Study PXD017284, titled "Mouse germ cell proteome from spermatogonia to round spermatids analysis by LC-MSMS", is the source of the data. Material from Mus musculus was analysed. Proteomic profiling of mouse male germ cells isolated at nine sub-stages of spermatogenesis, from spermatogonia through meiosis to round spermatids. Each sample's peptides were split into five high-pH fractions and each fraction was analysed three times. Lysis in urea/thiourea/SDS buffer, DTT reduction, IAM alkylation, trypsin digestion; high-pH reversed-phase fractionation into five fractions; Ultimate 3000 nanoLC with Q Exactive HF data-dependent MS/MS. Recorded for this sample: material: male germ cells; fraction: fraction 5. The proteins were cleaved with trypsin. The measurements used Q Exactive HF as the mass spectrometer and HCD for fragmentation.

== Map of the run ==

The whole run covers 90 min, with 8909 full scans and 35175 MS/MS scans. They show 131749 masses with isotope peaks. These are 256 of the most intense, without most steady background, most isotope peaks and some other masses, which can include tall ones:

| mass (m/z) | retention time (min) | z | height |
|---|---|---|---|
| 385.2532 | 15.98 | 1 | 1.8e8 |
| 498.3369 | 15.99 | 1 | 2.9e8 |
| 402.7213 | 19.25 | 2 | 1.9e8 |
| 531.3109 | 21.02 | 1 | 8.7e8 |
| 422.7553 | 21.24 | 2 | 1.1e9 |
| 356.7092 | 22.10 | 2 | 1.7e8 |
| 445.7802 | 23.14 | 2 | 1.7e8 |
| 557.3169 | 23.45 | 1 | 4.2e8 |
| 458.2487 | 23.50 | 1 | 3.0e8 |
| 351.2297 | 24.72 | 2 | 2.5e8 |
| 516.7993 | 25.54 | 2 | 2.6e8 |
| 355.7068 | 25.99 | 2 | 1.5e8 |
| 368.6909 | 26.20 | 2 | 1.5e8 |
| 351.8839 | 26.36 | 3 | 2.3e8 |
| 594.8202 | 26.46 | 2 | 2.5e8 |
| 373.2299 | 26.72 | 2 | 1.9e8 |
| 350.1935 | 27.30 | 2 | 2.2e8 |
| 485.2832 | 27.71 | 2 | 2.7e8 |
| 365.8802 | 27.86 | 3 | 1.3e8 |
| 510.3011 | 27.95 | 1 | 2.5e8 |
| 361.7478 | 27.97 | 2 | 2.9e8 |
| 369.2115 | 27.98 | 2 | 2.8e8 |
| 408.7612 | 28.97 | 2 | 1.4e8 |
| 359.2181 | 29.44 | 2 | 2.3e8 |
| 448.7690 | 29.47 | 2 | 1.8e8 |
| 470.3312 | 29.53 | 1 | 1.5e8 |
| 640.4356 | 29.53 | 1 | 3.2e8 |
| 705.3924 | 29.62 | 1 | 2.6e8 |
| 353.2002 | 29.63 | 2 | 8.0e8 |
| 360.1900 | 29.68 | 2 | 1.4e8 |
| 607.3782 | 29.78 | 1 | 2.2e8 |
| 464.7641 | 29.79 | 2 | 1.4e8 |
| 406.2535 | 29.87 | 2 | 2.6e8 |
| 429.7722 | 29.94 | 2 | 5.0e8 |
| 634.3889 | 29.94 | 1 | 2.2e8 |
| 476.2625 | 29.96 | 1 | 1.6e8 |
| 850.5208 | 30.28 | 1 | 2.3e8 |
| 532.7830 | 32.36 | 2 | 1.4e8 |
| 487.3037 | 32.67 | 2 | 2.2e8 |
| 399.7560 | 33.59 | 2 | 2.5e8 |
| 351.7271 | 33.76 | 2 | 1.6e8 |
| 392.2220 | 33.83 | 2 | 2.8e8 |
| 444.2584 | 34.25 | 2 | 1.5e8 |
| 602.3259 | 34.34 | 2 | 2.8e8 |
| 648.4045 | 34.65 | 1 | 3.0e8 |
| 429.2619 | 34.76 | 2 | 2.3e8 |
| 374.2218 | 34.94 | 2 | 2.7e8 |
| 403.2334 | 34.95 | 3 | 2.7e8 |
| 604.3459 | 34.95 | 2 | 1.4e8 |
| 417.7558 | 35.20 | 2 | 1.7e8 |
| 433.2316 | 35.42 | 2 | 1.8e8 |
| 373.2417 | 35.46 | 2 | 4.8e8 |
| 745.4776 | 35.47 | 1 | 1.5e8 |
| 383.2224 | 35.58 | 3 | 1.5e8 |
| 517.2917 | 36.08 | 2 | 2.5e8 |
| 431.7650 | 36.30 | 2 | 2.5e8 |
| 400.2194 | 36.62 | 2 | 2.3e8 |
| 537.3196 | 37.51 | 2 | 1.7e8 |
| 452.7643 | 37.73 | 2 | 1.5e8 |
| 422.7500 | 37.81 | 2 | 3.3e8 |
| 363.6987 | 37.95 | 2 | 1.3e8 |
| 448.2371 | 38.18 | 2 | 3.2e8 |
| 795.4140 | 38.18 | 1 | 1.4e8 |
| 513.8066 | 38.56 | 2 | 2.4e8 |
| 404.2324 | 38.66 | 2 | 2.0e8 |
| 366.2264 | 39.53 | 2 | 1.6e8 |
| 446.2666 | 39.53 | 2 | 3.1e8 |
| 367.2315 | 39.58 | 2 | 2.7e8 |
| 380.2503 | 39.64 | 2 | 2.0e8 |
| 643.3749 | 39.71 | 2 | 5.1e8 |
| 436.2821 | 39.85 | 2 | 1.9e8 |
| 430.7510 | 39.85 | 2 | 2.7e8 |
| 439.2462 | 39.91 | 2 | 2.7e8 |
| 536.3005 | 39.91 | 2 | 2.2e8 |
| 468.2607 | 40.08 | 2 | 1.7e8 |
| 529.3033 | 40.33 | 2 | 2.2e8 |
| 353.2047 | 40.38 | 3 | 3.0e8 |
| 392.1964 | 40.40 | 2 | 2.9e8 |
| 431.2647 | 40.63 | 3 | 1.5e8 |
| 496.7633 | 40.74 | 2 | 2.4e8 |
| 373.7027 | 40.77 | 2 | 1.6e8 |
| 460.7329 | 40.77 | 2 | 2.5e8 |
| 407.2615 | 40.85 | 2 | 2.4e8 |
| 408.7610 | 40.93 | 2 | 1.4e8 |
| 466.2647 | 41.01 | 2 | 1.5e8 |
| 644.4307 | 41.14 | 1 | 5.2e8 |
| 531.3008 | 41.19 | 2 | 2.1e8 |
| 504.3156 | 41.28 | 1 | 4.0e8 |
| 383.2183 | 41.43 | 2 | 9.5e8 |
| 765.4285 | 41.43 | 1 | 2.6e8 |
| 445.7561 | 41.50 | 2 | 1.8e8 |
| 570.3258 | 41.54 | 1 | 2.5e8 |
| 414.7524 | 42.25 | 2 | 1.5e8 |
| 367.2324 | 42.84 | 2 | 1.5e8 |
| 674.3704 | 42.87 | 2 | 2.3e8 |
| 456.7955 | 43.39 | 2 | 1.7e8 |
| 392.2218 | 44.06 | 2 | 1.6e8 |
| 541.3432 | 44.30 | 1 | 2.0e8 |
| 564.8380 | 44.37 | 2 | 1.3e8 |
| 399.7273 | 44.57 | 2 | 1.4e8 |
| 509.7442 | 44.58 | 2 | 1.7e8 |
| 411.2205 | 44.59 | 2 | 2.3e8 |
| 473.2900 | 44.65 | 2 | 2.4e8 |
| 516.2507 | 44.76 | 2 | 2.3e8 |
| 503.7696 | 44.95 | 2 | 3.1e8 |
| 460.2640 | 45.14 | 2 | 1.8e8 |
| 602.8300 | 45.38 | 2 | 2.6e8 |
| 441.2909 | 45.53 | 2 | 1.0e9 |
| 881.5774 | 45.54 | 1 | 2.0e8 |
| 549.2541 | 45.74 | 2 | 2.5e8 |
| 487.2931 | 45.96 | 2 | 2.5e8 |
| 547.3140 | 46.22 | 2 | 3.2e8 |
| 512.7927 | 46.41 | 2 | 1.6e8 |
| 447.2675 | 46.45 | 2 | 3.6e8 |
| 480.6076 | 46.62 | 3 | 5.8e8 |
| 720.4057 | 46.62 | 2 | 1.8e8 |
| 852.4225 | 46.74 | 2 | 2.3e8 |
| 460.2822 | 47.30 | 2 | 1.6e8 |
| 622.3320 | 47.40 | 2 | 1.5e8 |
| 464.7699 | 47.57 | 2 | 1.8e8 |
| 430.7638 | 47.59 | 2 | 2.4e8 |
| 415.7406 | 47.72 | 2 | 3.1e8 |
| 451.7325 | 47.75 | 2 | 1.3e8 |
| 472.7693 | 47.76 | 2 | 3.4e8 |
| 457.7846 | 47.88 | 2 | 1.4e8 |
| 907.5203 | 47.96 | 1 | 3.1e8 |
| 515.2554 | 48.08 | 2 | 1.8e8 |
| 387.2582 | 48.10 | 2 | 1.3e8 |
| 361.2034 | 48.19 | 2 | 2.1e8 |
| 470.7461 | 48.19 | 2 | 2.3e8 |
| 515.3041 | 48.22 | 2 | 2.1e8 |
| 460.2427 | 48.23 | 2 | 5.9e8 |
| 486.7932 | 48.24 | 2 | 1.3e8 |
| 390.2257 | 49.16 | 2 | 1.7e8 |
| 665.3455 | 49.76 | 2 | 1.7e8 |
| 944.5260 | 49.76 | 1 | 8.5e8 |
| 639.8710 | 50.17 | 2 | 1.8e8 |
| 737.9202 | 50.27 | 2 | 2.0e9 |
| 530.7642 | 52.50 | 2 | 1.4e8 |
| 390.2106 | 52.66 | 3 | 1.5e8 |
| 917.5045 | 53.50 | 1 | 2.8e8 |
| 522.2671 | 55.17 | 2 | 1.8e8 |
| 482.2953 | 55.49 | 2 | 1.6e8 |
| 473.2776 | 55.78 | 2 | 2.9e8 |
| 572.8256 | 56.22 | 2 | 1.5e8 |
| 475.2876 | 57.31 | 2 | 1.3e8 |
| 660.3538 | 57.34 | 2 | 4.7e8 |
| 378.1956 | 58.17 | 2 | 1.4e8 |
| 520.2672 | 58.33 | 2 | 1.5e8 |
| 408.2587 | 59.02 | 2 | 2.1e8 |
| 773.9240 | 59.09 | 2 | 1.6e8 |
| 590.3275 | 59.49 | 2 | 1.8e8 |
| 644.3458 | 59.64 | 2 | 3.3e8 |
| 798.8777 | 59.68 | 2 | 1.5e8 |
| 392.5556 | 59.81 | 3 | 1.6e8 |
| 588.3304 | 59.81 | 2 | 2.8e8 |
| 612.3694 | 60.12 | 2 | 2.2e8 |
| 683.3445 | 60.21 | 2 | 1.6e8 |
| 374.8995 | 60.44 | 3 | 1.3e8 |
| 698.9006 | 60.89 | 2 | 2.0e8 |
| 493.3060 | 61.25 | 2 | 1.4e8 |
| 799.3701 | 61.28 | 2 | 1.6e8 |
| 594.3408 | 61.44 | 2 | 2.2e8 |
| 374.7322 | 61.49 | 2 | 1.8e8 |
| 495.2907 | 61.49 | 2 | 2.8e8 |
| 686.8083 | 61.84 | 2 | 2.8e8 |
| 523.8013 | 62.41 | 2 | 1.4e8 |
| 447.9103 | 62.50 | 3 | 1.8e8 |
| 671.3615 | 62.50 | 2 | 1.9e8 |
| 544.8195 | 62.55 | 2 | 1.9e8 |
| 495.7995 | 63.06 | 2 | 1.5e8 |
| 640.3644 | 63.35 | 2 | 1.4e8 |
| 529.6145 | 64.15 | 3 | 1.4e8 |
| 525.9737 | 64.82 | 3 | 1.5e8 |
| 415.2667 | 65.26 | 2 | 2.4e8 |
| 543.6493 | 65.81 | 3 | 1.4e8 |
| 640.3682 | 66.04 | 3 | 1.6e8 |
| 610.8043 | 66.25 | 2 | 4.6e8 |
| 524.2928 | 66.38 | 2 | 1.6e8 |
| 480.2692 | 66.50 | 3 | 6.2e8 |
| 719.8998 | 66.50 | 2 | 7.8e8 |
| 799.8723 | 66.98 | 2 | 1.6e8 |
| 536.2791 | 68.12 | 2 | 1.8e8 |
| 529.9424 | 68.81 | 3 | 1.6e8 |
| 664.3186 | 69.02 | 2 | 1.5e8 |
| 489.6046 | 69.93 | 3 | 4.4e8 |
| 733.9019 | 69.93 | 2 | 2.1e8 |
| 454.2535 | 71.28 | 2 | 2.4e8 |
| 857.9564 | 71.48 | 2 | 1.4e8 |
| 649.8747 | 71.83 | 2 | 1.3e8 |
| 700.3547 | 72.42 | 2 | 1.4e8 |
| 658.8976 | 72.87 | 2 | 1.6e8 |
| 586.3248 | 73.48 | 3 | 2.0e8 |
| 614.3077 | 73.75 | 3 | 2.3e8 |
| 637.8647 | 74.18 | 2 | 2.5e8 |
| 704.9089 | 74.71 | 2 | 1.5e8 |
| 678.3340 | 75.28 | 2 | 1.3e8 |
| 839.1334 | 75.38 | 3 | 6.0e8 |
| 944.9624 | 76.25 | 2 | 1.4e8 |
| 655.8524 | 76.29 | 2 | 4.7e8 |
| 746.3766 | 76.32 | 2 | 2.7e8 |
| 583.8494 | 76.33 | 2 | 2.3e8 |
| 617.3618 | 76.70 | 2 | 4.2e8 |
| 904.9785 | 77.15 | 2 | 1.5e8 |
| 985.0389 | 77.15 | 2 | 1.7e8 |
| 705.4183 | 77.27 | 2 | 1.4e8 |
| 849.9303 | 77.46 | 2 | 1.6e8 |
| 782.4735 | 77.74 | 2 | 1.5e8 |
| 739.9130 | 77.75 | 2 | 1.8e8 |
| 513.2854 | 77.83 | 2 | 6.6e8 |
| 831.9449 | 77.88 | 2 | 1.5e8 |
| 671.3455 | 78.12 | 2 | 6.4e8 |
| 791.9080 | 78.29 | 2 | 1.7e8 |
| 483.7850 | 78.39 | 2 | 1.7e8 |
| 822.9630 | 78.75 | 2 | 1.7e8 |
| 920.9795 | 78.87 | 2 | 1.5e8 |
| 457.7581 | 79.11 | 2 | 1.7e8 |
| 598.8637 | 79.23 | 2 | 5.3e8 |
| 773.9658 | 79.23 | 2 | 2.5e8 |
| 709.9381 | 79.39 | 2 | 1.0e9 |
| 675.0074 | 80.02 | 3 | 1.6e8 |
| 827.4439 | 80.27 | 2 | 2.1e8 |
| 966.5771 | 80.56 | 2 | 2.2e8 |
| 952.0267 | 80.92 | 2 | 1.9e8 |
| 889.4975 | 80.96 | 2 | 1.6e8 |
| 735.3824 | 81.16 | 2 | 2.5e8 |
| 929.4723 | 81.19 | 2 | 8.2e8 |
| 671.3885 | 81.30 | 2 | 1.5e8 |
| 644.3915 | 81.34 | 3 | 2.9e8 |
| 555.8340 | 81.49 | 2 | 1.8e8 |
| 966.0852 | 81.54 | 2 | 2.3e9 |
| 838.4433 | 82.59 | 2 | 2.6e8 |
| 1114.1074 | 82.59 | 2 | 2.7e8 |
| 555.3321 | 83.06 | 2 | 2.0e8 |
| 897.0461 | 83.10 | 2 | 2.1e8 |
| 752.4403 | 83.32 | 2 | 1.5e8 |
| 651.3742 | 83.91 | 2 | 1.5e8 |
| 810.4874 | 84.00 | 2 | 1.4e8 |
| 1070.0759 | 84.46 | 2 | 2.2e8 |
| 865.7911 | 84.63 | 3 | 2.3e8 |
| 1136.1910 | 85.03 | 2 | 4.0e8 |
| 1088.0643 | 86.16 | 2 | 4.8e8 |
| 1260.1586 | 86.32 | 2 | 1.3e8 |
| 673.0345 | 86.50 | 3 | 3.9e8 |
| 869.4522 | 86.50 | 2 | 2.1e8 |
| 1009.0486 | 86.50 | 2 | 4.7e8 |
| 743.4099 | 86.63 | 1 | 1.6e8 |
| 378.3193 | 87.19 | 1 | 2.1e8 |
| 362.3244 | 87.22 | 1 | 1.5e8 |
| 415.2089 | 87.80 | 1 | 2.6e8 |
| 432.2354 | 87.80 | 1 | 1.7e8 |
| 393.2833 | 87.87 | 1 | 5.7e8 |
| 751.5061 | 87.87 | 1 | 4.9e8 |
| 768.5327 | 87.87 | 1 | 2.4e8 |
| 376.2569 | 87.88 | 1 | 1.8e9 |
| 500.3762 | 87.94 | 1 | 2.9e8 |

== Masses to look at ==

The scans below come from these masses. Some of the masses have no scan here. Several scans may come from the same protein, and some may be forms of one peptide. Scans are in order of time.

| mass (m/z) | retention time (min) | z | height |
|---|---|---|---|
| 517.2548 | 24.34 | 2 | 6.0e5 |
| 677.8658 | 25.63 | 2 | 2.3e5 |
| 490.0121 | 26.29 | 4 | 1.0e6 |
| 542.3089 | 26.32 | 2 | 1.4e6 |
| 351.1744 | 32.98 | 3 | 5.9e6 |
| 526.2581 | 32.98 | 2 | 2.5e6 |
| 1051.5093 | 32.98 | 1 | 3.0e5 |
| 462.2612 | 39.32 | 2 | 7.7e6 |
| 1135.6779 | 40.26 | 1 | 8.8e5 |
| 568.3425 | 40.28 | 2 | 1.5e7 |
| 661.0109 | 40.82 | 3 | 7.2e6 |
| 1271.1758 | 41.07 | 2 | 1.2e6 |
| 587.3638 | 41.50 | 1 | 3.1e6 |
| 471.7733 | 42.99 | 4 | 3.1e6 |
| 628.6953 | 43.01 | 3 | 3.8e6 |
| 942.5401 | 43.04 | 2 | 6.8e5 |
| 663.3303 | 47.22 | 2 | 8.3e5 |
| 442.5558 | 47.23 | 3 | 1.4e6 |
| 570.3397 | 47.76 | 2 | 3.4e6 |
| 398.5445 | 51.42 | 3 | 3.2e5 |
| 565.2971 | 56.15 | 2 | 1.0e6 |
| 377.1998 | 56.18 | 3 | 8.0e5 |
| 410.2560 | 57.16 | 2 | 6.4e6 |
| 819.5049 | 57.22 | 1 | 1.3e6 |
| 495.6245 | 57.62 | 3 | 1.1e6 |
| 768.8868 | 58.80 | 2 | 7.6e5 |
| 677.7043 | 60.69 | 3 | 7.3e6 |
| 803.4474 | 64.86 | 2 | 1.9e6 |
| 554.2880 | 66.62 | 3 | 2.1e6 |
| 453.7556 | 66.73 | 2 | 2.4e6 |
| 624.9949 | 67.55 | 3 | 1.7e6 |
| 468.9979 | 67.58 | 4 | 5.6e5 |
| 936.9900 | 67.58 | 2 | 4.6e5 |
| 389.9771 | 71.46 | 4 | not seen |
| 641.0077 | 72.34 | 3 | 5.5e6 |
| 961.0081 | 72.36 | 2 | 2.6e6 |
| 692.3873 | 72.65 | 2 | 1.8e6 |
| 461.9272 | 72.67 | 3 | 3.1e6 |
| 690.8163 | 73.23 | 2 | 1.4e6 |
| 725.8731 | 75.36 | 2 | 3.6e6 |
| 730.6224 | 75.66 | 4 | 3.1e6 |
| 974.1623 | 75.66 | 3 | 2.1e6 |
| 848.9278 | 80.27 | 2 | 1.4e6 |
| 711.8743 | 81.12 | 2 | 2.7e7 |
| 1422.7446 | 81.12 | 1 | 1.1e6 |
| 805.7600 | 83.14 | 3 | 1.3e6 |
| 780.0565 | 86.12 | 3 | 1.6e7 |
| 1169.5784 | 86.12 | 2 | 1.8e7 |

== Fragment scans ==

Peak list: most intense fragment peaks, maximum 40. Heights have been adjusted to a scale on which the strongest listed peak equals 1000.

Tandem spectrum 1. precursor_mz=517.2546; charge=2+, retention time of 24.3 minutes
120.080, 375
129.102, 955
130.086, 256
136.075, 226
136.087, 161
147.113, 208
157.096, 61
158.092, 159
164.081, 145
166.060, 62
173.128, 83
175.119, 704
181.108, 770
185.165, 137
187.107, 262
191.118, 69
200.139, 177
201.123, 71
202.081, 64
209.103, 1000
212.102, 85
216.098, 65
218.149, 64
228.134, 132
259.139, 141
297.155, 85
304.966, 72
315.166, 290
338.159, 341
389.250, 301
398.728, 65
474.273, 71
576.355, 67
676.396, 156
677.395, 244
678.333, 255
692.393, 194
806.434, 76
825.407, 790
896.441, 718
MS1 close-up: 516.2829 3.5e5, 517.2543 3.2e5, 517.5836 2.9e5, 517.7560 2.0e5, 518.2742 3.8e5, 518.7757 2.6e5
Leading candidate: HAFSSDLTR [99%]
Peaks accounted for: imm(F) at 120.080, y1-NH3 at 158.092, y1 at 175.119, a2 at 181.108, b2 at 209.103, y2-NH3 at 259.139, b3-H2O at 338.159, y3 at 389.250, y6 at 678.333, y7 at 825.407, y8 at 896.441

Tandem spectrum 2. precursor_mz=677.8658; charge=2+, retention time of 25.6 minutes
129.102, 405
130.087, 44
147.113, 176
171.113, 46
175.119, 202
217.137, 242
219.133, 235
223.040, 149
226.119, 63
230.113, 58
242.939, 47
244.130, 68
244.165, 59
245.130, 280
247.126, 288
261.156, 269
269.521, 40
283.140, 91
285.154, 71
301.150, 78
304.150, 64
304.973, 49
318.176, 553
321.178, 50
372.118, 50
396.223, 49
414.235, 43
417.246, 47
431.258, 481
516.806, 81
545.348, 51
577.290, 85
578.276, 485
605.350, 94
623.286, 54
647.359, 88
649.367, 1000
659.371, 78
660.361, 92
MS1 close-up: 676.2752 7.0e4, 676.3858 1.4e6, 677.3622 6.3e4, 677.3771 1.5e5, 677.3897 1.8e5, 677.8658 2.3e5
Leading candidate: none found

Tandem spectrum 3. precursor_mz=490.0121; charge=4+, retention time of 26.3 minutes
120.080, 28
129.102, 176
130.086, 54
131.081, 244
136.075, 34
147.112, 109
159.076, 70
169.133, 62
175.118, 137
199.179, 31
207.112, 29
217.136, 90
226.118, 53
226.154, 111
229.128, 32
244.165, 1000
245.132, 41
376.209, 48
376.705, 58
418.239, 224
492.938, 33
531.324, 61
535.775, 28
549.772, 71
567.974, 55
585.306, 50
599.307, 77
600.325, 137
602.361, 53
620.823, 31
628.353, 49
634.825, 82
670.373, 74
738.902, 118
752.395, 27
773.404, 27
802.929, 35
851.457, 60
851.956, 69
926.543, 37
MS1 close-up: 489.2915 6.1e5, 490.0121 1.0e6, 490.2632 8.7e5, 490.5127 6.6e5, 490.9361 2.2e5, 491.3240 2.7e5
Leading candidate: SAPPQHQERPGAVAIGSVR [99%]
Peaks accounted for: a2 at 131.081, b2 at 159.076, y1 at 175.118, PGA internal at 226.118, y4 at 418.239, y14^3+ at 492.938, y5 at 531.324, y16^3+ at 567.974, y17^3+ at 600.325, y6 at 602.361, y13^2+ at 670.373, y14^2+ at 738.902, y15^2+ at 802.929, y16^2+ at 851.457, y16^2+ iso1 at 851.956, y10 at 926.543

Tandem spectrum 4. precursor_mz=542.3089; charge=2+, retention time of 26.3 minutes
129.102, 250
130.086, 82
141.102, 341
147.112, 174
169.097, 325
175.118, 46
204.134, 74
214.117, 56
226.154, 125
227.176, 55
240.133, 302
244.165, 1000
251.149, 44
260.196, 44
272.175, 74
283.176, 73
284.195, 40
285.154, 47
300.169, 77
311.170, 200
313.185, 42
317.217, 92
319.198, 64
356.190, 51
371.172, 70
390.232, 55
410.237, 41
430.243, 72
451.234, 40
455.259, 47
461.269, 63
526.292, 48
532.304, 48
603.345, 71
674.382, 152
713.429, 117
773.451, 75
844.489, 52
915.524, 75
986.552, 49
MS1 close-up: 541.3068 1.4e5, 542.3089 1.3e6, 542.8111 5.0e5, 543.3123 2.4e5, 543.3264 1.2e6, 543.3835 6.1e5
Leading candidate: PAAAVAAAAATAK [99%]
Peaks accounted for: y1-H2O at 129.102, y1-NH3 at 130.086, a2 at 141.102, y1 at 147.112, b2 at 169.097, AAA internal at 214.117, b3 at 240.133, a4 at 283.176, AAAA internal at 285.154, b4 at 311.170, AAAV internal at 313.185, y3 at 319.198, y4 at 390.232, b5 at 410.237, y5 at 461.269, y6 at 532.304, y7 at 603.345, y8 at 674.382, y9 at 773.451, y10 at 844.489, y11 at 915.524, y12 at 986.552

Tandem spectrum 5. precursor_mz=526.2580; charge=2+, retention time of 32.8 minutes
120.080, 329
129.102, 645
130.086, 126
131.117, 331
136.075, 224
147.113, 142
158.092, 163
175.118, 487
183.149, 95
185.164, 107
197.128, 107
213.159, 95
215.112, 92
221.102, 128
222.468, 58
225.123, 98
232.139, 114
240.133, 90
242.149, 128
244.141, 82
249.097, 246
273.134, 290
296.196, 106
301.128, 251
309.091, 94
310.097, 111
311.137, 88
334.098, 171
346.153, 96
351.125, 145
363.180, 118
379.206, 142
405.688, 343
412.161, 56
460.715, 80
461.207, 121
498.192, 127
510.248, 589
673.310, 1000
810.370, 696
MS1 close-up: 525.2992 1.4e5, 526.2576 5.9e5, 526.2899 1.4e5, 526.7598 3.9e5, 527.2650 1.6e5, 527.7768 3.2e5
Leading candidate: LQHYFMGR [99%]
Peaks accounted for: imm(F) at 120.080, imm(Y) at 136.075, y1-NH3 at 158.092, y1 at 175.118, y2-NH3 at 215.112, b2-NH3 at 225.123, y2 at 232.139, b2 at 242.149, HY-CO internal at 273.134, HY internal at 301.128, YF internal at 311.137, y3-NH3 at 346.153, y3 at 363.180, b3 at 379.206, y6^2+ at 405.688, y7-NH3^2+ at 461.207, y4 at 510.248, y5 at 673.310, y6 at 810.370

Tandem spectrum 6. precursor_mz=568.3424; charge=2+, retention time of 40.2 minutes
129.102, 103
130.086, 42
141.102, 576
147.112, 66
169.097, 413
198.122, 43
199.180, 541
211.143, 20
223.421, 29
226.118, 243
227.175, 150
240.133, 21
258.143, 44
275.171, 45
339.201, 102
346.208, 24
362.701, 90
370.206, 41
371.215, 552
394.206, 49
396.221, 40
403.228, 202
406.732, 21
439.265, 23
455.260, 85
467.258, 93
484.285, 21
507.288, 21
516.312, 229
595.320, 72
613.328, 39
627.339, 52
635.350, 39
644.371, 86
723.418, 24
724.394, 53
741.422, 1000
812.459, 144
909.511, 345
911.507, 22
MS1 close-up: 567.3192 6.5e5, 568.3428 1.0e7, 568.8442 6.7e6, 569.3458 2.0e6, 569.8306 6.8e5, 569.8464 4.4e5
Leading candidate: ILPAPQLGAQK [99%]
Peaks accounted for: y1-H2O at 129.102, y1-NH3 at 130.086, PA-CO internal at 141.102, y1 at 147.112, PA internal at 169.097, PQ-CO internal at 198.122, a2 at 199.180, LP internal at 211.143, PQ internal at 226.118, b2 at 227.175, y2-NH3 at 258.143, y2 at 275.171, PQL internal at 339.201, y3 at 346.208, y7-NH3^2+ at 362.701, QLGA internal at 370.206, y7^2+ at 371.215, PAPQ internal at 394.206, PQLG internal at 396.221, y4 at 403.228, y8^2+ at 406.732, y9^2+ at 455.260, PQLGA internal at 467.258, PAPQL internal at 507.288, y5 at 516.312, PQLGAQ internal at 595.320, y6-NH3 at 627.339, y6 at 644.371, y7-NH3 at 724.394, y7 at 741.422, y8 at 812.459, y9 at 909.511

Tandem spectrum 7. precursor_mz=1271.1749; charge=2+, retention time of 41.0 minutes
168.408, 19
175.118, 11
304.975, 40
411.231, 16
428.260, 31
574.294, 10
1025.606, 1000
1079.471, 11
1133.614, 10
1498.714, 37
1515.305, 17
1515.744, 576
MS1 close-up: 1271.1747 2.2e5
Leading candidate: no peptide assigned

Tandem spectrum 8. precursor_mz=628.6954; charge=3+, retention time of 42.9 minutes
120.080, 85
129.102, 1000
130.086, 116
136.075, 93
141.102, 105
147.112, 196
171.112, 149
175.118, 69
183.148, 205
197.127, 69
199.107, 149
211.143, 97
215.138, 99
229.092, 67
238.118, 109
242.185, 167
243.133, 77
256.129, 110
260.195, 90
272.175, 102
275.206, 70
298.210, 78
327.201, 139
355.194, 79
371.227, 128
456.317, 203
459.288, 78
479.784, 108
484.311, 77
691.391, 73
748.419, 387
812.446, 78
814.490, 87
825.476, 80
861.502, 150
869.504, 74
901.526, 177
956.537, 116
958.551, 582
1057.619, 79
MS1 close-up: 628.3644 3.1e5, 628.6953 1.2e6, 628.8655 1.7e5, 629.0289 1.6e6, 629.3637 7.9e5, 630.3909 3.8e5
Leading candidate: LKEIINNTPLGSSELKK [99%]
Peaks accounted for: y1-H2O at 129.102, y1-NH3 at 130.086, y1 at 147.112, b2 at 242.185, y2 at 275.206, PLGS internal at 355.194, b3 at 371.227, a4 at 456.317, y9^2+ at 479.784, b4 at 484.311, y6 at 691.391, y7 at 748.419, b7 at 825.476, y8 at 861.502, y9 at 958.551

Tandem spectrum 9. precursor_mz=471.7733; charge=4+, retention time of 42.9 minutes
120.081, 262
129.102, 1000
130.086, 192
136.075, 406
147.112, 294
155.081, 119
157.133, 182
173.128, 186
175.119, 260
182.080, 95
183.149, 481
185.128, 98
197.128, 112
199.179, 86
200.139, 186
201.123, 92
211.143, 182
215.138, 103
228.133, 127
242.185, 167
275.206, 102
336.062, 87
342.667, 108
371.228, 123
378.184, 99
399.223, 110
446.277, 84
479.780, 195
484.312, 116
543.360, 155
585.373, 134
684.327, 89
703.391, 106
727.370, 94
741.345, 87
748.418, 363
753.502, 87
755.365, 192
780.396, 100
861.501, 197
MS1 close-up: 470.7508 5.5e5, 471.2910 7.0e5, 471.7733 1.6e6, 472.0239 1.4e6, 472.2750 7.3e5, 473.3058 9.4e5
Same neutral mass as scan 8, at another charge and at about the same time. Shared peaks include that scan's b2, b3, b4, y1, y2, y7, y8 and y9^2+.
Leading candidate: LKEIINNTPLGSSELKK [99%]
Peaks accounted for: y1-H2O at 129.102, y1-NH3 at 130.086, y1 at 147.112, b2 at 242.185, y2 at 275.206, b3 at 371.228, y9^2+ at 479.780, b4 at 484.312, y7 at 748.418, y8 at 861.501

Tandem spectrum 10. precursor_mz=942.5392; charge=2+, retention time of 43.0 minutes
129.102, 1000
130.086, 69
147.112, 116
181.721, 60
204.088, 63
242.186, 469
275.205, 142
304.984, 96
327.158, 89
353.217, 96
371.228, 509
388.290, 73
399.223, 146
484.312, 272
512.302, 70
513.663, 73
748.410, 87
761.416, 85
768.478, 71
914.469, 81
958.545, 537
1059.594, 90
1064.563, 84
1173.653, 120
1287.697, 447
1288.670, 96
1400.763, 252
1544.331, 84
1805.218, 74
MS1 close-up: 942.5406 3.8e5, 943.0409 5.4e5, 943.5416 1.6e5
Same neutral mass as scan 9, in a different charge state and at about the same time. The peaks in common include scan 9's b2, b3, b4, y1, y2 and y7.
Leading candidate: LKEIINNTPLGSSELKK [99%]
Peaks accounted for: y1-H2O at 129.102, y1-NH3 at 130.086, y1 at 147.112, b2 at 242.186, y2 at 275.205, b3-H2O at 353.217, b3 at 371.228, y3 at 388.290, b4 at 484.312, b9^2+ at 512.302, y7 at 748.410, y9 at 958.545, y10 at 1059.594, y11 at 1173.653, y12 at 1287.697, y13 at 1400.763

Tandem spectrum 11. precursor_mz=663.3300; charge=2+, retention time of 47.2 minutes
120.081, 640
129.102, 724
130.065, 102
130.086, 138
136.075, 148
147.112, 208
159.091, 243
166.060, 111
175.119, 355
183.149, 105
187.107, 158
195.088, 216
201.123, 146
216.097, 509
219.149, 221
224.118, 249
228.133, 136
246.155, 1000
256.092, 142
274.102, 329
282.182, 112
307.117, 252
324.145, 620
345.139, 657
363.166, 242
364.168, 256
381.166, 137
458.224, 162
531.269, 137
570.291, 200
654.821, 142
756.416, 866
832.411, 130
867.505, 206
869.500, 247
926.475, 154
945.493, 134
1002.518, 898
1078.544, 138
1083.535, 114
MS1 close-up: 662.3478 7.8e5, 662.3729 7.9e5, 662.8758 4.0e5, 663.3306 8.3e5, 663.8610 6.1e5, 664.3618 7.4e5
Leading candidate: WHGLQELTDAR [99%]
Peaks accounted for: imm(W) at 159.091, y1 at 175.119, y2 at 246.155, b2 at 324.145, b3 at 381.166, y10^2+ at 570.291, parent-NH3^2+ at 654.821, y7 at 832.411, y8 at 945.493, y9 at 1002.518

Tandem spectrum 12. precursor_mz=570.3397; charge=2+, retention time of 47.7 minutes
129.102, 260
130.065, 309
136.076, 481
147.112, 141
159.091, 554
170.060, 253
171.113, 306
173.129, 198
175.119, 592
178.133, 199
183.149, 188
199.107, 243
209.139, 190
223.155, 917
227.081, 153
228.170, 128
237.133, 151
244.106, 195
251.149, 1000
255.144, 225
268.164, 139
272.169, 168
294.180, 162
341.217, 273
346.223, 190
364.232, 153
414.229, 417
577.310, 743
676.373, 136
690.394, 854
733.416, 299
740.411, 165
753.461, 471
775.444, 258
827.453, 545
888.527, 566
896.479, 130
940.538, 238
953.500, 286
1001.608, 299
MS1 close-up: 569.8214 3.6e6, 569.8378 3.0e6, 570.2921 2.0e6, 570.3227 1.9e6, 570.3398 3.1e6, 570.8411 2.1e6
Leading candidate: HLIVQYLPR with an M+1 precursor [90%]
Peaks accounted for: imm(Y) at 136.076, y1 at 175.119, a2 at 223.155, b2 at 251.149, y2-NH3 at 255.144, y2 at 272.169, IVQ internal at 341.217, b3-H2O at 346.223, b3 at 364.232, y5 at 676.373, y6 at 775.444, y7 at 888.527, y8 at 1001.608
Probable co-eluting peptide: TPLHLSIMAR (2+, m/z 569.82): b2 at 199.107, y5 at 577.310, y6 at 690.394, y7 at 827.453, y8 at 940.538

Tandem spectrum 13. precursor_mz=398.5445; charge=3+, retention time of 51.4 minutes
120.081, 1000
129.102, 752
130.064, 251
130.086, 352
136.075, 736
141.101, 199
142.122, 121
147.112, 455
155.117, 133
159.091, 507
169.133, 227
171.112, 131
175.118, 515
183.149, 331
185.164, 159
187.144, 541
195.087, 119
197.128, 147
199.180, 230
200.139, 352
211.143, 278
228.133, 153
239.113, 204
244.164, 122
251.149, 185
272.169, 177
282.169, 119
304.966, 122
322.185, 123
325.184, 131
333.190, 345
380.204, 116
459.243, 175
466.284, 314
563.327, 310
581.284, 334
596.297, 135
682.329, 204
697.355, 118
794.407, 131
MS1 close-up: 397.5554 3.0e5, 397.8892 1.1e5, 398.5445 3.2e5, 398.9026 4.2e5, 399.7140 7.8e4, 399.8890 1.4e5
Leading candidate: [+42.0106]-MLIPTHHFR [99%]
Peaks accounted for: imm(F) at 120.081, y1 at 175.118, y2 at 322.185, y3 at 459.243, y4 at 596.297, y5 at 697.355, y6 at 794.407

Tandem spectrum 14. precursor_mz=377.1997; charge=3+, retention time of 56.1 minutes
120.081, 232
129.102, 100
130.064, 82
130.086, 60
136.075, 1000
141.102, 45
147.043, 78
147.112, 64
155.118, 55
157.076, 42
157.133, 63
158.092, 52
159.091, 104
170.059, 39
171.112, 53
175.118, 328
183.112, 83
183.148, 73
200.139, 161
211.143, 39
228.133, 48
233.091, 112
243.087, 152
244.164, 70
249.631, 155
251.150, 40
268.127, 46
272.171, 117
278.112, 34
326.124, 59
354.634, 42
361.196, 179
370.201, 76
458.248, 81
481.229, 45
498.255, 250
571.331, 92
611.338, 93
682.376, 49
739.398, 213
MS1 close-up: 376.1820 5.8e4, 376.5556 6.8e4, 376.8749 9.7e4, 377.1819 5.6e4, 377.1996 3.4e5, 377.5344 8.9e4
Leading candidate: YNLGAIHWR [99%]
Peaks accounted for: imm(Y) at 136.075, y1-NH3 at 158.092, imm(W) at 159.091, LG internal at 171.112, y1 at 175.118, NL-CO internal at 200.139, NL internal at 228.133, y3^2+ at 249.631, IH internal at 251.150, b2 at 278.112, y2 at 361.196, y6^2+ at 370.201, y3-NH3 at 481.229, y3 at 498.255, y4 at 611.338, y5 at 682.376, y6 at 739.398

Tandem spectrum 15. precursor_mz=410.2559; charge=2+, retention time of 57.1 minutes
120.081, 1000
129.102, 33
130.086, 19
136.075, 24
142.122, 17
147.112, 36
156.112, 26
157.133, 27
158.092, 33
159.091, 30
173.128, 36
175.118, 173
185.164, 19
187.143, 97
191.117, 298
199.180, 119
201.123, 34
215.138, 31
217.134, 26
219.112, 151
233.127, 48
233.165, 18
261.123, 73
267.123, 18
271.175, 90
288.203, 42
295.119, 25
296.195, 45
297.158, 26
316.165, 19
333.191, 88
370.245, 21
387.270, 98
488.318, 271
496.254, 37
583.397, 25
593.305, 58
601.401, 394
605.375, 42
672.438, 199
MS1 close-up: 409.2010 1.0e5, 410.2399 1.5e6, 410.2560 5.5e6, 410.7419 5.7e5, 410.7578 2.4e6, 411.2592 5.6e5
Leading candidate: FALTVIR [99%]
Peaks accounted for: imm(F) at 120.081, y1-NH3 at 158.092, TV-CO internal at 173.128, y1 at 175.118, LT-CO internal at 187.143, a2 at 191.117, TV internal at 201.123, LT internal at 215.138, b2 at 219.112, y2-NH3 at 271.175, y2 at 288.203, y3-NH3 at 370.245, y3 at 387.270, y4 at 488.318, y5 at 601.401, y6 at 672.438

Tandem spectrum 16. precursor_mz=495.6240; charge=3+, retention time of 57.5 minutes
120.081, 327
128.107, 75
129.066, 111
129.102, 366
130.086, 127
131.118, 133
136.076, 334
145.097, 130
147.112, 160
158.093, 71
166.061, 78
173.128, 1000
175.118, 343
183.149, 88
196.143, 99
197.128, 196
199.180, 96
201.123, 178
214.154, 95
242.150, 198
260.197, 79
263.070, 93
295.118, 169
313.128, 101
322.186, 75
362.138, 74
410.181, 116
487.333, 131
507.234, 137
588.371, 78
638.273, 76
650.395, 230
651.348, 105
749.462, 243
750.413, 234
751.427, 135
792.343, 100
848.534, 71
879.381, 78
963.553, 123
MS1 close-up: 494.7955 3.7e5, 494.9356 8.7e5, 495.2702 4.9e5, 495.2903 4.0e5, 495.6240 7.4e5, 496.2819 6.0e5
Leading candidate: QILQHLYTVQLK with an M+1 precursor [95%]
Peaks accounted for: y1-H2O at 129.102, y1-NH3 at 130.086, imm(Y) at 136.076, y1 at 147.112, a2 at 214.154, b2 at 242.150, y2 at 260.197, y5 at 588.371, y6 at 751.427

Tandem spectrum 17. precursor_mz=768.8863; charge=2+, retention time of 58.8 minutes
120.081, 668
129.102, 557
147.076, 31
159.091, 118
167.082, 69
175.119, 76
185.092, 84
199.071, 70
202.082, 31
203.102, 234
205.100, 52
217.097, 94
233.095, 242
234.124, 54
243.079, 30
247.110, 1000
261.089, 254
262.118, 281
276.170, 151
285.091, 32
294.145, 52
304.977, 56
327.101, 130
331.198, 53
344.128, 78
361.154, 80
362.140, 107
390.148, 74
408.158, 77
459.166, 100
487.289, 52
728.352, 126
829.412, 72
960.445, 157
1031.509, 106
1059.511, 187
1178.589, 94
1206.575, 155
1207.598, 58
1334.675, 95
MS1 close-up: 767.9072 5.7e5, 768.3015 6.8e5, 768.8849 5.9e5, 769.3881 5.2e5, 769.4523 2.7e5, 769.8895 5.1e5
Leading candidate: REDIVDTMVFKPS [99%]
Peaks accounted for: imm(F) at 120.081, y2-H2O at 185.092, y2 at 203.102, y3 at 331.198, b6 at 728.352, b7 at 829.412, b8 at 960.445, b9 at 1059.511, a10 at 1178.589, b10 at 1206.575, b11 at 1334.675

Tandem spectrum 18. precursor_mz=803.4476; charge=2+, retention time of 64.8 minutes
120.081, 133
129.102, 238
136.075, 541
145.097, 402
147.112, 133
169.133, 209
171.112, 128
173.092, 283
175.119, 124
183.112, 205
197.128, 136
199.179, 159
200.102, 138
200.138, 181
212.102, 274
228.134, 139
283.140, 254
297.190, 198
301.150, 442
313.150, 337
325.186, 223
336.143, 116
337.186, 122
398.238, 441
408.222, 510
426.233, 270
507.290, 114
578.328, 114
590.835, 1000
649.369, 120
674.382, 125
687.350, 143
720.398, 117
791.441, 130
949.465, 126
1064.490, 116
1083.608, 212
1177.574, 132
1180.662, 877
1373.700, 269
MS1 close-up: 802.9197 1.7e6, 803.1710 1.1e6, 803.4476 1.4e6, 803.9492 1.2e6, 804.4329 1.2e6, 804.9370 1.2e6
Leading candidate: TPGGLPPAAAVAAAAATAK [90%]
Peaks accounted for: y1-H2O at 129.102, y1 at 147.112, a2 at 171.112, y2-H2O at 200.138, PGG internal at 212.102, a3 at 228.134, b4 at 313.150, PGGL internal at 325.186, PPAA internal at 337.186, a5 at 398.238, b5-H2O at 408.222, b5 at 426.233, PPAAAV internal at 507.290, y14^2+ at 590.835, y8 at 674.382, y13 at 1083.608, y14 at 1180.662

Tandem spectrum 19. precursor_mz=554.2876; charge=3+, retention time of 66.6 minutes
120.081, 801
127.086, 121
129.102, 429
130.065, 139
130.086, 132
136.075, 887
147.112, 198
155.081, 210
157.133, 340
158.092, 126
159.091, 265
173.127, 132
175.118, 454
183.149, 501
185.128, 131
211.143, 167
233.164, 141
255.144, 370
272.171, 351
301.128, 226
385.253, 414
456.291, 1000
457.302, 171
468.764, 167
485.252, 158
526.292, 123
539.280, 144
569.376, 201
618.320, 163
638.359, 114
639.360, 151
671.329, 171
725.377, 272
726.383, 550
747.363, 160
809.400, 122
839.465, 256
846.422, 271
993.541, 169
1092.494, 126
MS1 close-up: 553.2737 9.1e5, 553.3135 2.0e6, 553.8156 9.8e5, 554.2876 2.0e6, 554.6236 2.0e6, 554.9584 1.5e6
Leading candidate: ALYHWYGSNLALPR [99%]
Peaks accounted for: imm(Y) at 136.075, a2 at 157.133, y1-NH3 at 158.092, imm(W) at 159.091, y1 at 175.118, LP-CO internal at 183.149, b2 at 185.128, LP internal at 211.143, y2-NH3 at 255.144, y2 at 272.171, YH internal at 301.128, y3 at 385.253, y4 at 456.291, b4 at 485.252, y5 at 569.376, b5 at 671.329, b9 at 1092.494

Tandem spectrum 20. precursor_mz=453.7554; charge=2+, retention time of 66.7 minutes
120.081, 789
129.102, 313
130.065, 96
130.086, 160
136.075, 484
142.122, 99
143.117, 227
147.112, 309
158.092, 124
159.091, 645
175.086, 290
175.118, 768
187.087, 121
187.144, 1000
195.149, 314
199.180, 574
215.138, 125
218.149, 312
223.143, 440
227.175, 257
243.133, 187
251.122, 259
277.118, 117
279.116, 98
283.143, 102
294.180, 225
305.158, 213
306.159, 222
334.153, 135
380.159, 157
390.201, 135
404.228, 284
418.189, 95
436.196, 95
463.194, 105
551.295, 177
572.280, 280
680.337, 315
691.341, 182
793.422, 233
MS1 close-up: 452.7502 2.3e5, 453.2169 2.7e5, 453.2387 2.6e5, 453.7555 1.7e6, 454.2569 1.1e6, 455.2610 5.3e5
Leading candidate: ILEFWAK [99%]
Peaks accounted for: imm(F) at 120.081, y1-H2O at 129.102, y1-NH3 at 130.086, y1 at 147.112, imm(W) at 159.091, a2 at 199.180, y2 at 218.149, b2 at 227.175, LEF internal at 390.201, y3 at 404.228, EFW internal at 463.194, y4 at 551.295, y5 at 680.337, y6 at 793.422

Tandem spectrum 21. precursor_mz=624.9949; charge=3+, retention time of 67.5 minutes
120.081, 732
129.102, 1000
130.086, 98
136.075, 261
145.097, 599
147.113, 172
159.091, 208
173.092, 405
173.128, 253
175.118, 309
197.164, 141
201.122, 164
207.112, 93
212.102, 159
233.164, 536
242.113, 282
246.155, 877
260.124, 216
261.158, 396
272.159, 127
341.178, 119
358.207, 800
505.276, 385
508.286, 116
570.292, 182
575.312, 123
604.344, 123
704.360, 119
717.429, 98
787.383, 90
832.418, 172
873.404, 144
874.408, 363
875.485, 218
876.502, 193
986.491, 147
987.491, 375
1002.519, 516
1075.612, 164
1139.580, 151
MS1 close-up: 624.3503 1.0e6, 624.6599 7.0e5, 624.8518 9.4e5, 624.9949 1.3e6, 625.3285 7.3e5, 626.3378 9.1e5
Leading candidate: KLFASWHGLQELTDAR with an M+1 precursor [90%]
Peaks accounted for: imm(F) at 120.081, imm(W) at 159.091, y1 at 175.118, y2 at 246.155, y10^2+ at 570.292, y5 at 575.312, y6 at 704.360, y7 at 832.418, y9 at 1002.519, y10 at 1139.580

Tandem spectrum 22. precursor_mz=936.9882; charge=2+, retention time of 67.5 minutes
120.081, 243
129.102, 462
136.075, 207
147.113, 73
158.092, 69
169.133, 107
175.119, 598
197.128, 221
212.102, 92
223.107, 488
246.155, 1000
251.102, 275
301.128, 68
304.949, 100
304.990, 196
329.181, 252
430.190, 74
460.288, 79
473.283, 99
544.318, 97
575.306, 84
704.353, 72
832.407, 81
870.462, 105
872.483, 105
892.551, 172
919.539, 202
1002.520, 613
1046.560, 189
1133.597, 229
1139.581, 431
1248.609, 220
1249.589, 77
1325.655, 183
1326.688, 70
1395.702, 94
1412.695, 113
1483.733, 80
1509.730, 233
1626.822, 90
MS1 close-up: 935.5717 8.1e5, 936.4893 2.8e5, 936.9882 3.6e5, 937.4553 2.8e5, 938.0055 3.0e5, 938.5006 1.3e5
Leading candidate: KLFASWHGLQELTDAR with an M+1 precursor [99%]
Peaks accounted for: imm(F) at 120.081, y1-NH3 at 158.092, y1 at 175.119, y2 at 246.155, b4 at 460.288, y5 at 575.306, y6 at 704.353, y7 at 832.407, b7 at 870.462, y9 at 1002.520, y10 at 1139.581, y11 at 1325.655, y12 at 1412.695, y13 at 1483.733, b14 at 1626.822

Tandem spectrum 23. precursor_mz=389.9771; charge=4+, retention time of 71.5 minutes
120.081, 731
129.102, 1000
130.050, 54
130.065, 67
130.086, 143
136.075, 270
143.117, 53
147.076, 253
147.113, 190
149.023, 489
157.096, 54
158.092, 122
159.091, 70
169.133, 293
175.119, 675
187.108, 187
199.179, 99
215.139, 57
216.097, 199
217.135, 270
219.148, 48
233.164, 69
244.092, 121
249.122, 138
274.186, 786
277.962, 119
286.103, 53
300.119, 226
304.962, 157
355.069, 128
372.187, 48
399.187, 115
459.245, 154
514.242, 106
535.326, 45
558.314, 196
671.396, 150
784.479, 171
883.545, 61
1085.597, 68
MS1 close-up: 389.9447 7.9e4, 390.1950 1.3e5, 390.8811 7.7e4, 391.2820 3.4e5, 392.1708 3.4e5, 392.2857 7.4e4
Leading candidate: VFKPSDVLLVHFR [99%]
Peaks accounted for: imm(F) at 120.081, y1-NH3 at 158.092, y1 at 175.119, a2 at 219.148, PSD internal at 300.119, PSDV internal at 399.187, y3 at 459.245, y4 at 558.314, y5 at 671.396, y6 at 784.479, y7 at 883.545, y9 at 1085.597

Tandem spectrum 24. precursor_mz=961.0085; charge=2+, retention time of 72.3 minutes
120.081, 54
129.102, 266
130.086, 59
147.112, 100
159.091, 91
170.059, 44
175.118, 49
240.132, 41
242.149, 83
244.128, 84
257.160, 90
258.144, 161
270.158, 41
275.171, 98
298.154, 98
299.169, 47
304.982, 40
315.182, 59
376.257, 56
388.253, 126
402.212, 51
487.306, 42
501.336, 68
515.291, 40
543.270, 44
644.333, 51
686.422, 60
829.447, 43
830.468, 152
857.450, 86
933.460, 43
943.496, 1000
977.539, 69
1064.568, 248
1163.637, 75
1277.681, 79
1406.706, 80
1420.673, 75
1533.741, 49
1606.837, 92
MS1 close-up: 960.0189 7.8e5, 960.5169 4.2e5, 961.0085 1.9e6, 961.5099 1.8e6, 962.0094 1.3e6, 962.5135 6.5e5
Leading candidate: KWSIENVSFGSGGALLQK [99%]
Peaks accounted for: imm(F) at 120.081, y1-H2O at 129.102, y1-NH3 at 130.086, y1 at 147.112, imm(W) at 159.091, LQ internal at 242.149, y2-H2O at 257.160, y2-NH3 at 258.144, y2 at 275.171, b2-NH3 at 298.154, GGAL internal at 299.169, b2 at 315.182, y3 at 388.253, b3 at 402.212, y4 at 501.336, b4 at 515.291, b5 at 644.333, y7 at 686.422, a7 at 829.447, y9 at 830.468, b7 at 857.450, y10 at 977.539, y11 at 1064.568, y12 at 1163.637, y13 at 1277.681, y14 at 1406.706, b14 at 1420.673, b15 at 1533.741, y16 at 1606.837

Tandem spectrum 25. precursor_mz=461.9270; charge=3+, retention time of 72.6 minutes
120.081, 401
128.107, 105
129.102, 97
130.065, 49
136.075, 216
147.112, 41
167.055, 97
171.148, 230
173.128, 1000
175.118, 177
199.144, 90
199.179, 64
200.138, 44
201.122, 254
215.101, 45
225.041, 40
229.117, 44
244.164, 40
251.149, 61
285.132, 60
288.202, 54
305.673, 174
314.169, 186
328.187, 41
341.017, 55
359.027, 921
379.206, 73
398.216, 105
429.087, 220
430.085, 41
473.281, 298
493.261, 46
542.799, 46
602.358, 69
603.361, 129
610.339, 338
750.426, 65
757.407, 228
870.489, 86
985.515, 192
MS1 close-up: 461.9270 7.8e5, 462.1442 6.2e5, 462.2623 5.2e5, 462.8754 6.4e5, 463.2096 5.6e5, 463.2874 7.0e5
Leading candidate: SIVVDLFHGQLR [99%]
Peaks accounted for: imm(F) at 120.081, VV-CO internal at 171.148, a2 at 173.128, y1 at 175.118, VV internal at 199.144, b2 at 201.122, VD internal at 215.101, DL internal at 229.117, FH internal at 285.132, y2 at 288.202, y5^2+ at 305.673, VVD internal at 314.169, VDL internal at 328.187, y6^2+ at 379.206, LFH internal at 398.216, y4 at 473.281, y8^2+ at 493.261, y9^2+ at 542.799, y5 at 610.339, y6 at 757.407, y7 at 870.489, y8 at 985.515

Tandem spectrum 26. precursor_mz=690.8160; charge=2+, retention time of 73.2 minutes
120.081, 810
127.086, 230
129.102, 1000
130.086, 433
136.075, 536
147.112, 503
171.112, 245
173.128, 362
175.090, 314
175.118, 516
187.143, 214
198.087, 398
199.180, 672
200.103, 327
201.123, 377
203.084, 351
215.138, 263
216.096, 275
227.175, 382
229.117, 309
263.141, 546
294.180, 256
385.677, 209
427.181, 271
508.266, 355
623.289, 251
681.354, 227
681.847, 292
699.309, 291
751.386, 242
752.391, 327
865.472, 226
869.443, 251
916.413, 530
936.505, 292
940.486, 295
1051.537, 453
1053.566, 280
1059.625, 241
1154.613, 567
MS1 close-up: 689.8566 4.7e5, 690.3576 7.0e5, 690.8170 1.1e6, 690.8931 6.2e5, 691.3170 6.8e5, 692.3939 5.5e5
Leading candidate: VAMQDATAQMAML [75%]
Peaks accounted for: b2 at 171.112, y2 at 263.141, b7-H2O at 699.309, b9 at 916.413

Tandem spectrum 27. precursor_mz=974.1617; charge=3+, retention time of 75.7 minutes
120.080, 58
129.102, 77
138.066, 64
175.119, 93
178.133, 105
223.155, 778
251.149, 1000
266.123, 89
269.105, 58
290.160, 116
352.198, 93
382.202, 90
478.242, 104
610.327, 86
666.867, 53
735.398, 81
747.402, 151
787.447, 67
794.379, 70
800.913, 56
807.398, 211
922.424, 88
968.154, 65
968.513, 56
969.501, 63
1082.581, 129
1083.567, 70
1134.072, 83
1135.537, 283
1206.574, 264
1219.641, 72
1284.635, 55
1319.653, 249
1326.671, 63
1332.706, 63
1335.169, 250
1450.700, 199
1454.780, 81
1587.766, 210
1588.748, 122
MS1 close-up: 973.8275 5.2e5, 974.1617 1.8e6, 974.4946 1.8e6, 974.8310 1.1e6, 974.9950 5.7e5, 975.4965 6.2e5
Leading candidate: HLTTSITTLNHLHMLAGGVDSLEAMTR with an M+1 precursor [99%]
Peaks accounted for: y1 at 175.119, a2 at 223.155, b2 at 251.149, HM internal at 269.105, b3 at 352.198, y4 at 478.242, b11^2+ at 610.327, b12^2+ at 666.867, b13^2+ at 735.398, y15^2+ at 794.379, b14^2+ at 800.913, y7 at 807.398, y8 at 922.424, parent-NH3^3+ at 968.154, b10 at 1082.581, y21^2+ at 1134.072, y11 at 1135.537, y12 at 1206.574, b11 at 1219.641, y24^2+ at 1284.635, y13 at 1319.653, y25-NH3^2+ at 1326.671, b12 at 1332.706, y25^2+ at 1335.169, y14 at 1450.700, y15 at 1587.766

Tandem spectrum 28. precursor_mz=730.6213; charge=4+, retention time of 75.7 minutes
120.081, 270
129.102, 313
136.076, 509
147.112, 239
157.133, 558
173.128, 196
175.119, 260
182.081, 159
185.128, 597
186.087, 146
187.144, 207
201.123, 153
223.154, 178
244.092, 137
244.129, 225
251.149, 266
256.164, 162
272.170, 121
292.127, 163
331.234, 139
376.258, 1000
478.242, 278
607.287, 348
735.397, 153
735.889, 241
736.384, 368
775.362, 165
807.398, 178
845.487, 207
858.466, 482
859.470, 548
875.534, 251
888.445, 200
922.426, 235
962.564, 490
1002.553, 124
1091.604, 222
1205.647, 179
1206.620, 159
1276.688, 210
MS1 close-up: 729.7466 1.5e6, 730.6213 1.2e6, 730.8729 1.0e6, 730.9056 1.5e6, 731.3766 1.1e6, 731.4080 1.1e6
Leading candidate: HLTTSITTLNHLHMLAGGVDSLEAMTR [90%]
Peaks accounted for: y1 at 175.119, AGG internal at 186.087, a2 at 223.154, b2 at 251.149, y4 at 478.242, y5 at 607.287, b13^2+ at 735.397, y7 at 807.398, y8 at 922.426

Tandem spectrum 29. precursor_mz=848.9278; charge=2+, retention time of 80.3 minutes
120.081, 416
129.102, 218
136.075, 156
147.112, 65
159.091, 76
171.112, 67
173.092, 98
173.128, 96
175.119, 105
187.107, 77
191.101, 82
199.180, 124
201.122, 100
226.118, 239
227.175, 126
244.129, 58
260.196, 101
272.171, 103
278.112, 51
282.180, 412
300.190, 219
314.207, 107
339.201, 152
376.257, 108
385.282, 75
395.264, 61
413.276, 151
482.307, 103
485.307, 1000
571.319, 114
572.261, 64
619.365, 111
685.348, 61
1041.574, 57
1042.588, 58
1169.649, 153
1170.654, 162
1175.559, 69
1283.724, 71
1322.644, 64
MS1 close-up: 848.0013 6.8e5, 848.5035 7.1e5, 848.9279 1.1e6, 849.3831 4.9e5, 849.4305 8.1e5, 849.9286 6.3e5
Leading candidate: AKDINQEVYNFLATA [60%]
Peaks accounted for: imm(F) at 120.081, imm(Y) at 136.075, y2-H2O at 173.092, y2 at 191.101, y3-H2O at 244.129, b10 at 1175.559, b11 at 1322.644

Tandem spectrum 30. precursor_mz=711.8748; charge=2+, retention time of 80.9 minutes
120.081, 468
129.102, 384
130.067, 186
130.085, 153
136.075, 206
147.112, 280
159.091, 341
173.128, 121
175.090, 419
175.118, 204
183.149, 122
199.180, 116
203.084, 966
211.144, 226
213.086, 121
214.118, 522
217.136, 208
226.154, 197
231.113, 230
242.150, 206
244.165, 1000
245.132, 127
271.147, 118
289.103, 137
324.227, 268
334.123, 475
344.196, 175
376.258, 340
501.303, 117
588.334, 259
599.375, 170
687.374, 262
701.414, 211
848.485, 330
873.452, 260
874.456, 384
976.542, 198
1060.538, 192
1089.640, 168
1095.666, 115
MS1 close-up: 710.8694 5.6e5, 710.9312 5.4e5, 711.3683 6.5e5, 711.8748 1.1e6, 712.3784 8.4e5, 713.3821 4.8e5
Leading candidate: MAMLQFISSGLPK [99%]
Peaks accounted for: imm(F) at 120.081, y1-H2O at 129.102, y1-NH3 at 130.085, y1 at 147.112, a2 at 175.090, LP-CO internal at 183.149, b2 at 203.084, LP internal at 211.144, ML-CO internal at 217.136, y2-H2O at 226.154, LQ internal at 242.150, y2 at 244.165, ML internal at 245.132, b3 at 334.123, y5 at 501.303, y6 at 588.334, y7 at 701.414, y8 at 848.485, y9 at 976.542

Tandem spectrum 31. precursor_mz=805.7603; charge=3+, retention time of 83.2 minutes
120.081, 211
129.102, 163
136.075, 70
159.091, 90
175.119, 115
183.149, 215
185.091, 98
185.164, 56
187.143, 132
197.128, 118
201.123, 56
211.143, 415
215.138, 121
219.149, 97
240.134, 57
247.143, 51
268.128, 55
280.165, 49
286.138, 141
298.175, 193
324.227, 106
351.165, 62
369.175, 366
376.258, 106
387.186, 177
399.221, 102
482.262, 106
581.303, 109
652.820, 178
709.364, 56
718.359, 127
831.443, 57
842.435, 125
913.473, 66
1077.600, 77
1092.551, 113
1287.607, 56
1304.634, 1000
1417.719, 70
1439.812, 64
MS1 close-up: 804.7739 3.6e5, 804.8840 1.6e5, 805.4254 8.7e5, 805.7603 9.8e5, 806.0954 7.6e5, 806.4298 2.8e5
Leading candidate: GDLTIVTSPLIPDNFLHGFTTR with an M+1 precursor [90%]
Peaks accounted for: imm(F) at 120.081, y1 at 175.119, PL-CO internal at 183.149, SP internal at 185.091, LT-CO internal at 187.143, LT-H2O internal at 197.128, VT internal at 201.123, PL internal at 211.143, LT internal at 215.138, b3-H2O at 268.128, SPL-H2O internal at 280.165, b3 at 286.138, SPL internal at 298.175, PLI internal at 324.227, b4-H2O at 369.175, b4 at 387.186, TSPL internal at 399.221, b5-H2O at 482.262, y5 at 581.303, y11^2+ at 652.820, y12^2+ at 709.364, y6 at 718.359, y7 at 831.443, y9 at 1092.551, y11-NH3 at 1287.607, y11 at 1304.634, y12 at 1417.719

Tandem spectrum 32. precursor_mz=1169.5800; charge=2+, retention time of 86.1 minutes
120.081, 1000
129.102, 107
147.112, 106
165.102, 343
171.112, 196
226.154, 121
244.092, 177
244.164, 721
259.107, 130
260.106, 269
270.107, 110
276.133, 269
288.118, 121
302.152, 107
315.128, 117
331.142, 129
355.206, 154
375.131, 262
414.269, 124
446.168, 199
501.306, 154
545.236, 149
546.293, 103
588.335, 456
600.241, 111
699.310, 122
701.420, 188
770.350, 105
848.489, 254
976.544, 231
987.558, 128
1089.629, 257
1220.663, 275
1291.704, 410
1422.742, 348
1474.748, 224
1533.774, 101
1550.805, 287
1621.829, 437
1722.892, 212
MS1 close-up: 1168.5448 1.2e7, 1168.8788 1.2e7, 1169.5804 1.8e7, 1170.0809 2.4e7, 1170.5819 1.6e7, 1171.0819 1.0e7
Relative to scan 30, this peptide measures about 915.41 Da heavier. The peaks in common include scan 30's y1, y2, y5, y6, y7, y8 and y9.
Leading candidate: VAMQDATAQMAMLQFISSGLPK [99%]
Peaks accounted for: imm(F) at 120.081, y1-H2O at 129.102, y1 at 147.112, b2 at 171.112, y2-H2O at 226.154, QD internal at 244.092, y2 at 244.164, MQ internal at 260.106, DAT-H2O internal at 270.107, QF internal at 276.133, DAT internal at 288.118, b3 at 302.152, QDA internal at 315.128, AMQ internal at 331.142, MQD internal at 375.131, y4 at 414.269, AMQD internal at 446.168, y5 at 501.306, b5 at 545.236, y6 at 588.335, b7-H2O at 699.310, y7 at 701.420, b8-H2O at 770.350, y8 at 848.489, y9 at 976.544, y10 at 1089.629, y11 at 1220.663, y12 at 1291.704, y13 at 1422.742, y14-NH3 at 1533.774, y14 at 1550.805, y15 at 1621.829, y16 at 1722.892

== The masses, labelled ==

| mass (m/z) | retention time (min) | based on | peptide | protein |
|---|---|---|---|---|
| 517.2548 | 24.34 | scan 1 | HAFSSDLTR | Tigar |
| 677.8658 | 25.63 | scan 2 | no label | - |
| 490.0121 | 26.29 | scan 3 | SAPPQHQERPGAVAIGSVR | Atxn2l |
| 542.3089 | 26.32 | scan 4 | PAAAVAAAAATAK | Puf60 |
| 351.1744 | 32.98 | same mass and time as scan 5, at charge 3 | LQHYFMGR | Iqcb1 |
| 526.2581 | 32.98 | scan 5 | LQHYFMGR | Iqcb1 |
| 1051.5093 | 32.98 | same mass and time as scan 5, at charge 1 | LQHYFMGR | Iqcb1 |
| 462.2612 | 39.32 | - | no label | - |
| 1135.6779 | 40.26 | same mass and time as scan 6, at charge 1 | ILPAPQLGAQK | Bcas3 |
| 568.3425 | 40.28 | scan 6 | ILPAPQLGAQK | Bcas3 |
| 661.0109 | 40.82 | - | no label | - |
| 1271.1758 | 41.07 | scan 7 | no label | - |
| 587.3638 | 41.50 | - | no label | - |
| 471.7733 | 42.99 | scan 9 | LKEIINNTPLGSSELKK | Iqcb1 |
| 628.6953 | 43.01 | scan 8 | LKEIINNTPLGSSELKK | Iqcb1 |
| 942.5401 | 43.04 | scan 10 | LKEIINNTPLGSSELKK | Iqcb1 |
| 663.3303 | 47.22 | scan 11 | WHGLQELTDAR | Iqcb1 |
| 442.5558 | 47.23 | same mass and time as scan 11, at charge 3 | WHGLQELTDAR | Iqcb1 |
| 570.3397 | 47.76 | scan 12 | HLIVQYLPR with an M+1 precursor | - |
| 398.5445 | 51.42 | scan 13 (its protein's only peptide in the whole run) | [+42.0106]-MLIPTHHFR | Zdhhc3 (rests on one peptide) |
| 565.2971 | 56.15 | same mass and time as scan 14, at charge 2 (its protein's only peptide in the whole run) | YNLGAIHWR | Tonsl (rests on one peptide) |
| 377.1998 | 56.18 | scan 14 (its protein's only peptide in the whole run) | YNLGAIHWR | Tonsl (rests on one peptide) |
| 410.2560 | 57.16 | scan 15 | FALTVIR | Tigar |
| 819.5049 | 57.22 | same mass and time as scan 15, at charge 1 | FALTVIR | Tigar |
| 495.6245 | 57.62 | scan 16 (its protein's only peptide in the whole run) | QILQHLYTVQLK with an M+1 precursor | Tonsl (rests on one peptide) |
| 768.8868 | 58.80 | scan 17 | REDIVDTMVFKPS | Atxn2l |
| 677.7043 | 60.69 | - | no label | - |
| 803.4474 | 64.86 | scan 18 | TPGGLPPAAAVAAAAATAK | Puf60 |
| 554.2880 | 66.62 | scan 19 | ALYHWYGSNLALPR | Usp32 |
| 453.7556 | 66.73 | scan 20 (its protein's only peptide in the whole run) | ILEFWAK | Mageb18 (rests on one peptide) |
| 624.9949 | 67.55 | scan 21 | KLFASWHGLQELTDAR with an M+1 precursor | Iqcb1 |
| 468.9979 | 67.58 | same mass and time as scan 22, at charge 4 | KLFASWHGLQELTDAR with an M+1 precursor | Iqcb1 |
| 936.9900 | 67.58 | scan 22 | KLFASWHGLQELTDAR with an M+1 precursor | Iqcb1 |
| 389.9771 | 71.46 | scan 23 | VFKPSDVLLVHFR | Atxn2l |
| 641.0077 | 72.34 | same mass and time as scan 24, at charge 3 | KWSIENVSFGSGGALLQK | Nampt |
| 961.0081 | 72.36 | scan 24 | KWSIENVSFGSGGALLQK | Nampt |
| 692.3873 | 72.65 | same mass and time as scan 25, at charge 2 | SIVVDLFHGQLR | Usp32 |
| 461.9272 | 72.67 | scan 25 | SIVVDLFHGQLR | Usp32 |
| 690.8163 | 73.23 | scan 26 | VAMQDATAQMAML (uncertain) | Aco2, if the peptide is right |
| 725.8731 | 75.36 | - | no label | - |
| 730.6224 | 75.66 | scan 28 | HLTTSITTLNHLHMLAGGVDSLEAMTR | Vps53 |
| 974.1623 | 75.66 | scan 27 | HLTTSITTLNHLHMLAGGVDSLEAMTR with an M+1 precursor | Vps53 |
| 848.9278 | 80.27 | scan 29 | AKDINQEVYNFLATA (uncertain) | Aco2, if the peptide is right |
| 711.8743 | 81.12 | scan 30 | MAMLQFISSGLPK | Aco2 |
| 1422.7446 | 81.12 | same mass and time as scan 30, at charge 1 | MAMLQFISSGLPK | Aco2 |
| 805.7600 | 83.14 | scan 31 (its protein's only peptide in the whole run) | GDLTIVTSPLIPDNFLHGFTTR with an M+1 precursor | Lacc1 (rests on one peptide) |
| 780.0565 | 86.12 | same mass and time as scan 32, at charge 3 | VAMQDATAQMAMLQFISSGLPK | Aco2 |
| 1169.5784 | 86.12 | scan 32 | VAMQDATAQMAMLQFISSGLPK | Aco2 |

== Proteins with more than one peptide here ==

- Scans 1 and 15: 2 peptides of Fructose-2,6-bisphosphatase TIGAR (Tigar, Q8BZA9). These scans cover residues 4-10 and 53-61 of its 269 residues.
- Scans 3, 17 and 23: 3 peptides of Ataxin-2-like protein (Atxn2l, Q7TQH0). These scans cover residues 80-98 and 174-194 of its 1049 residues.
- Scans 4 and 18: 2 peptides of Poly(U)-binding-splicing factor PUF60 (Puf60, Q3UEB3). These scans cover residues 319-337 of its 564 residues.
- Scans 5, 8, 9, 10, 11, 21 and 22: 4 peptides of IQ calmodulin-binding motif-containing protein 1 (Iqcb1, Q8BP00). These scans cover residues 32-48, 439-454 and 490-497 of its 598 residues.
- Scans 14 and 16: 2 peptides of Tonsoku-like protein (Tonsl, Q6NZL6). These scans cover residues 206-214 and 432-443 of its 1363 residues.
- Scans 19 and 25: 2 peptides of Ubiquitin carboxyl-terminal hydrolase 32 (Usp32, F8VPZ3). These scans cover residues 569-582 and 877-888 of its 1604 residues.
- Scans 30 and 32: 2 peptides of Aconitate hydratase, mitochondrial (Aco2, Q99KI0). These scans cover residues 96-117 of its 780 residues. Scans 26 and 29 may belong here too.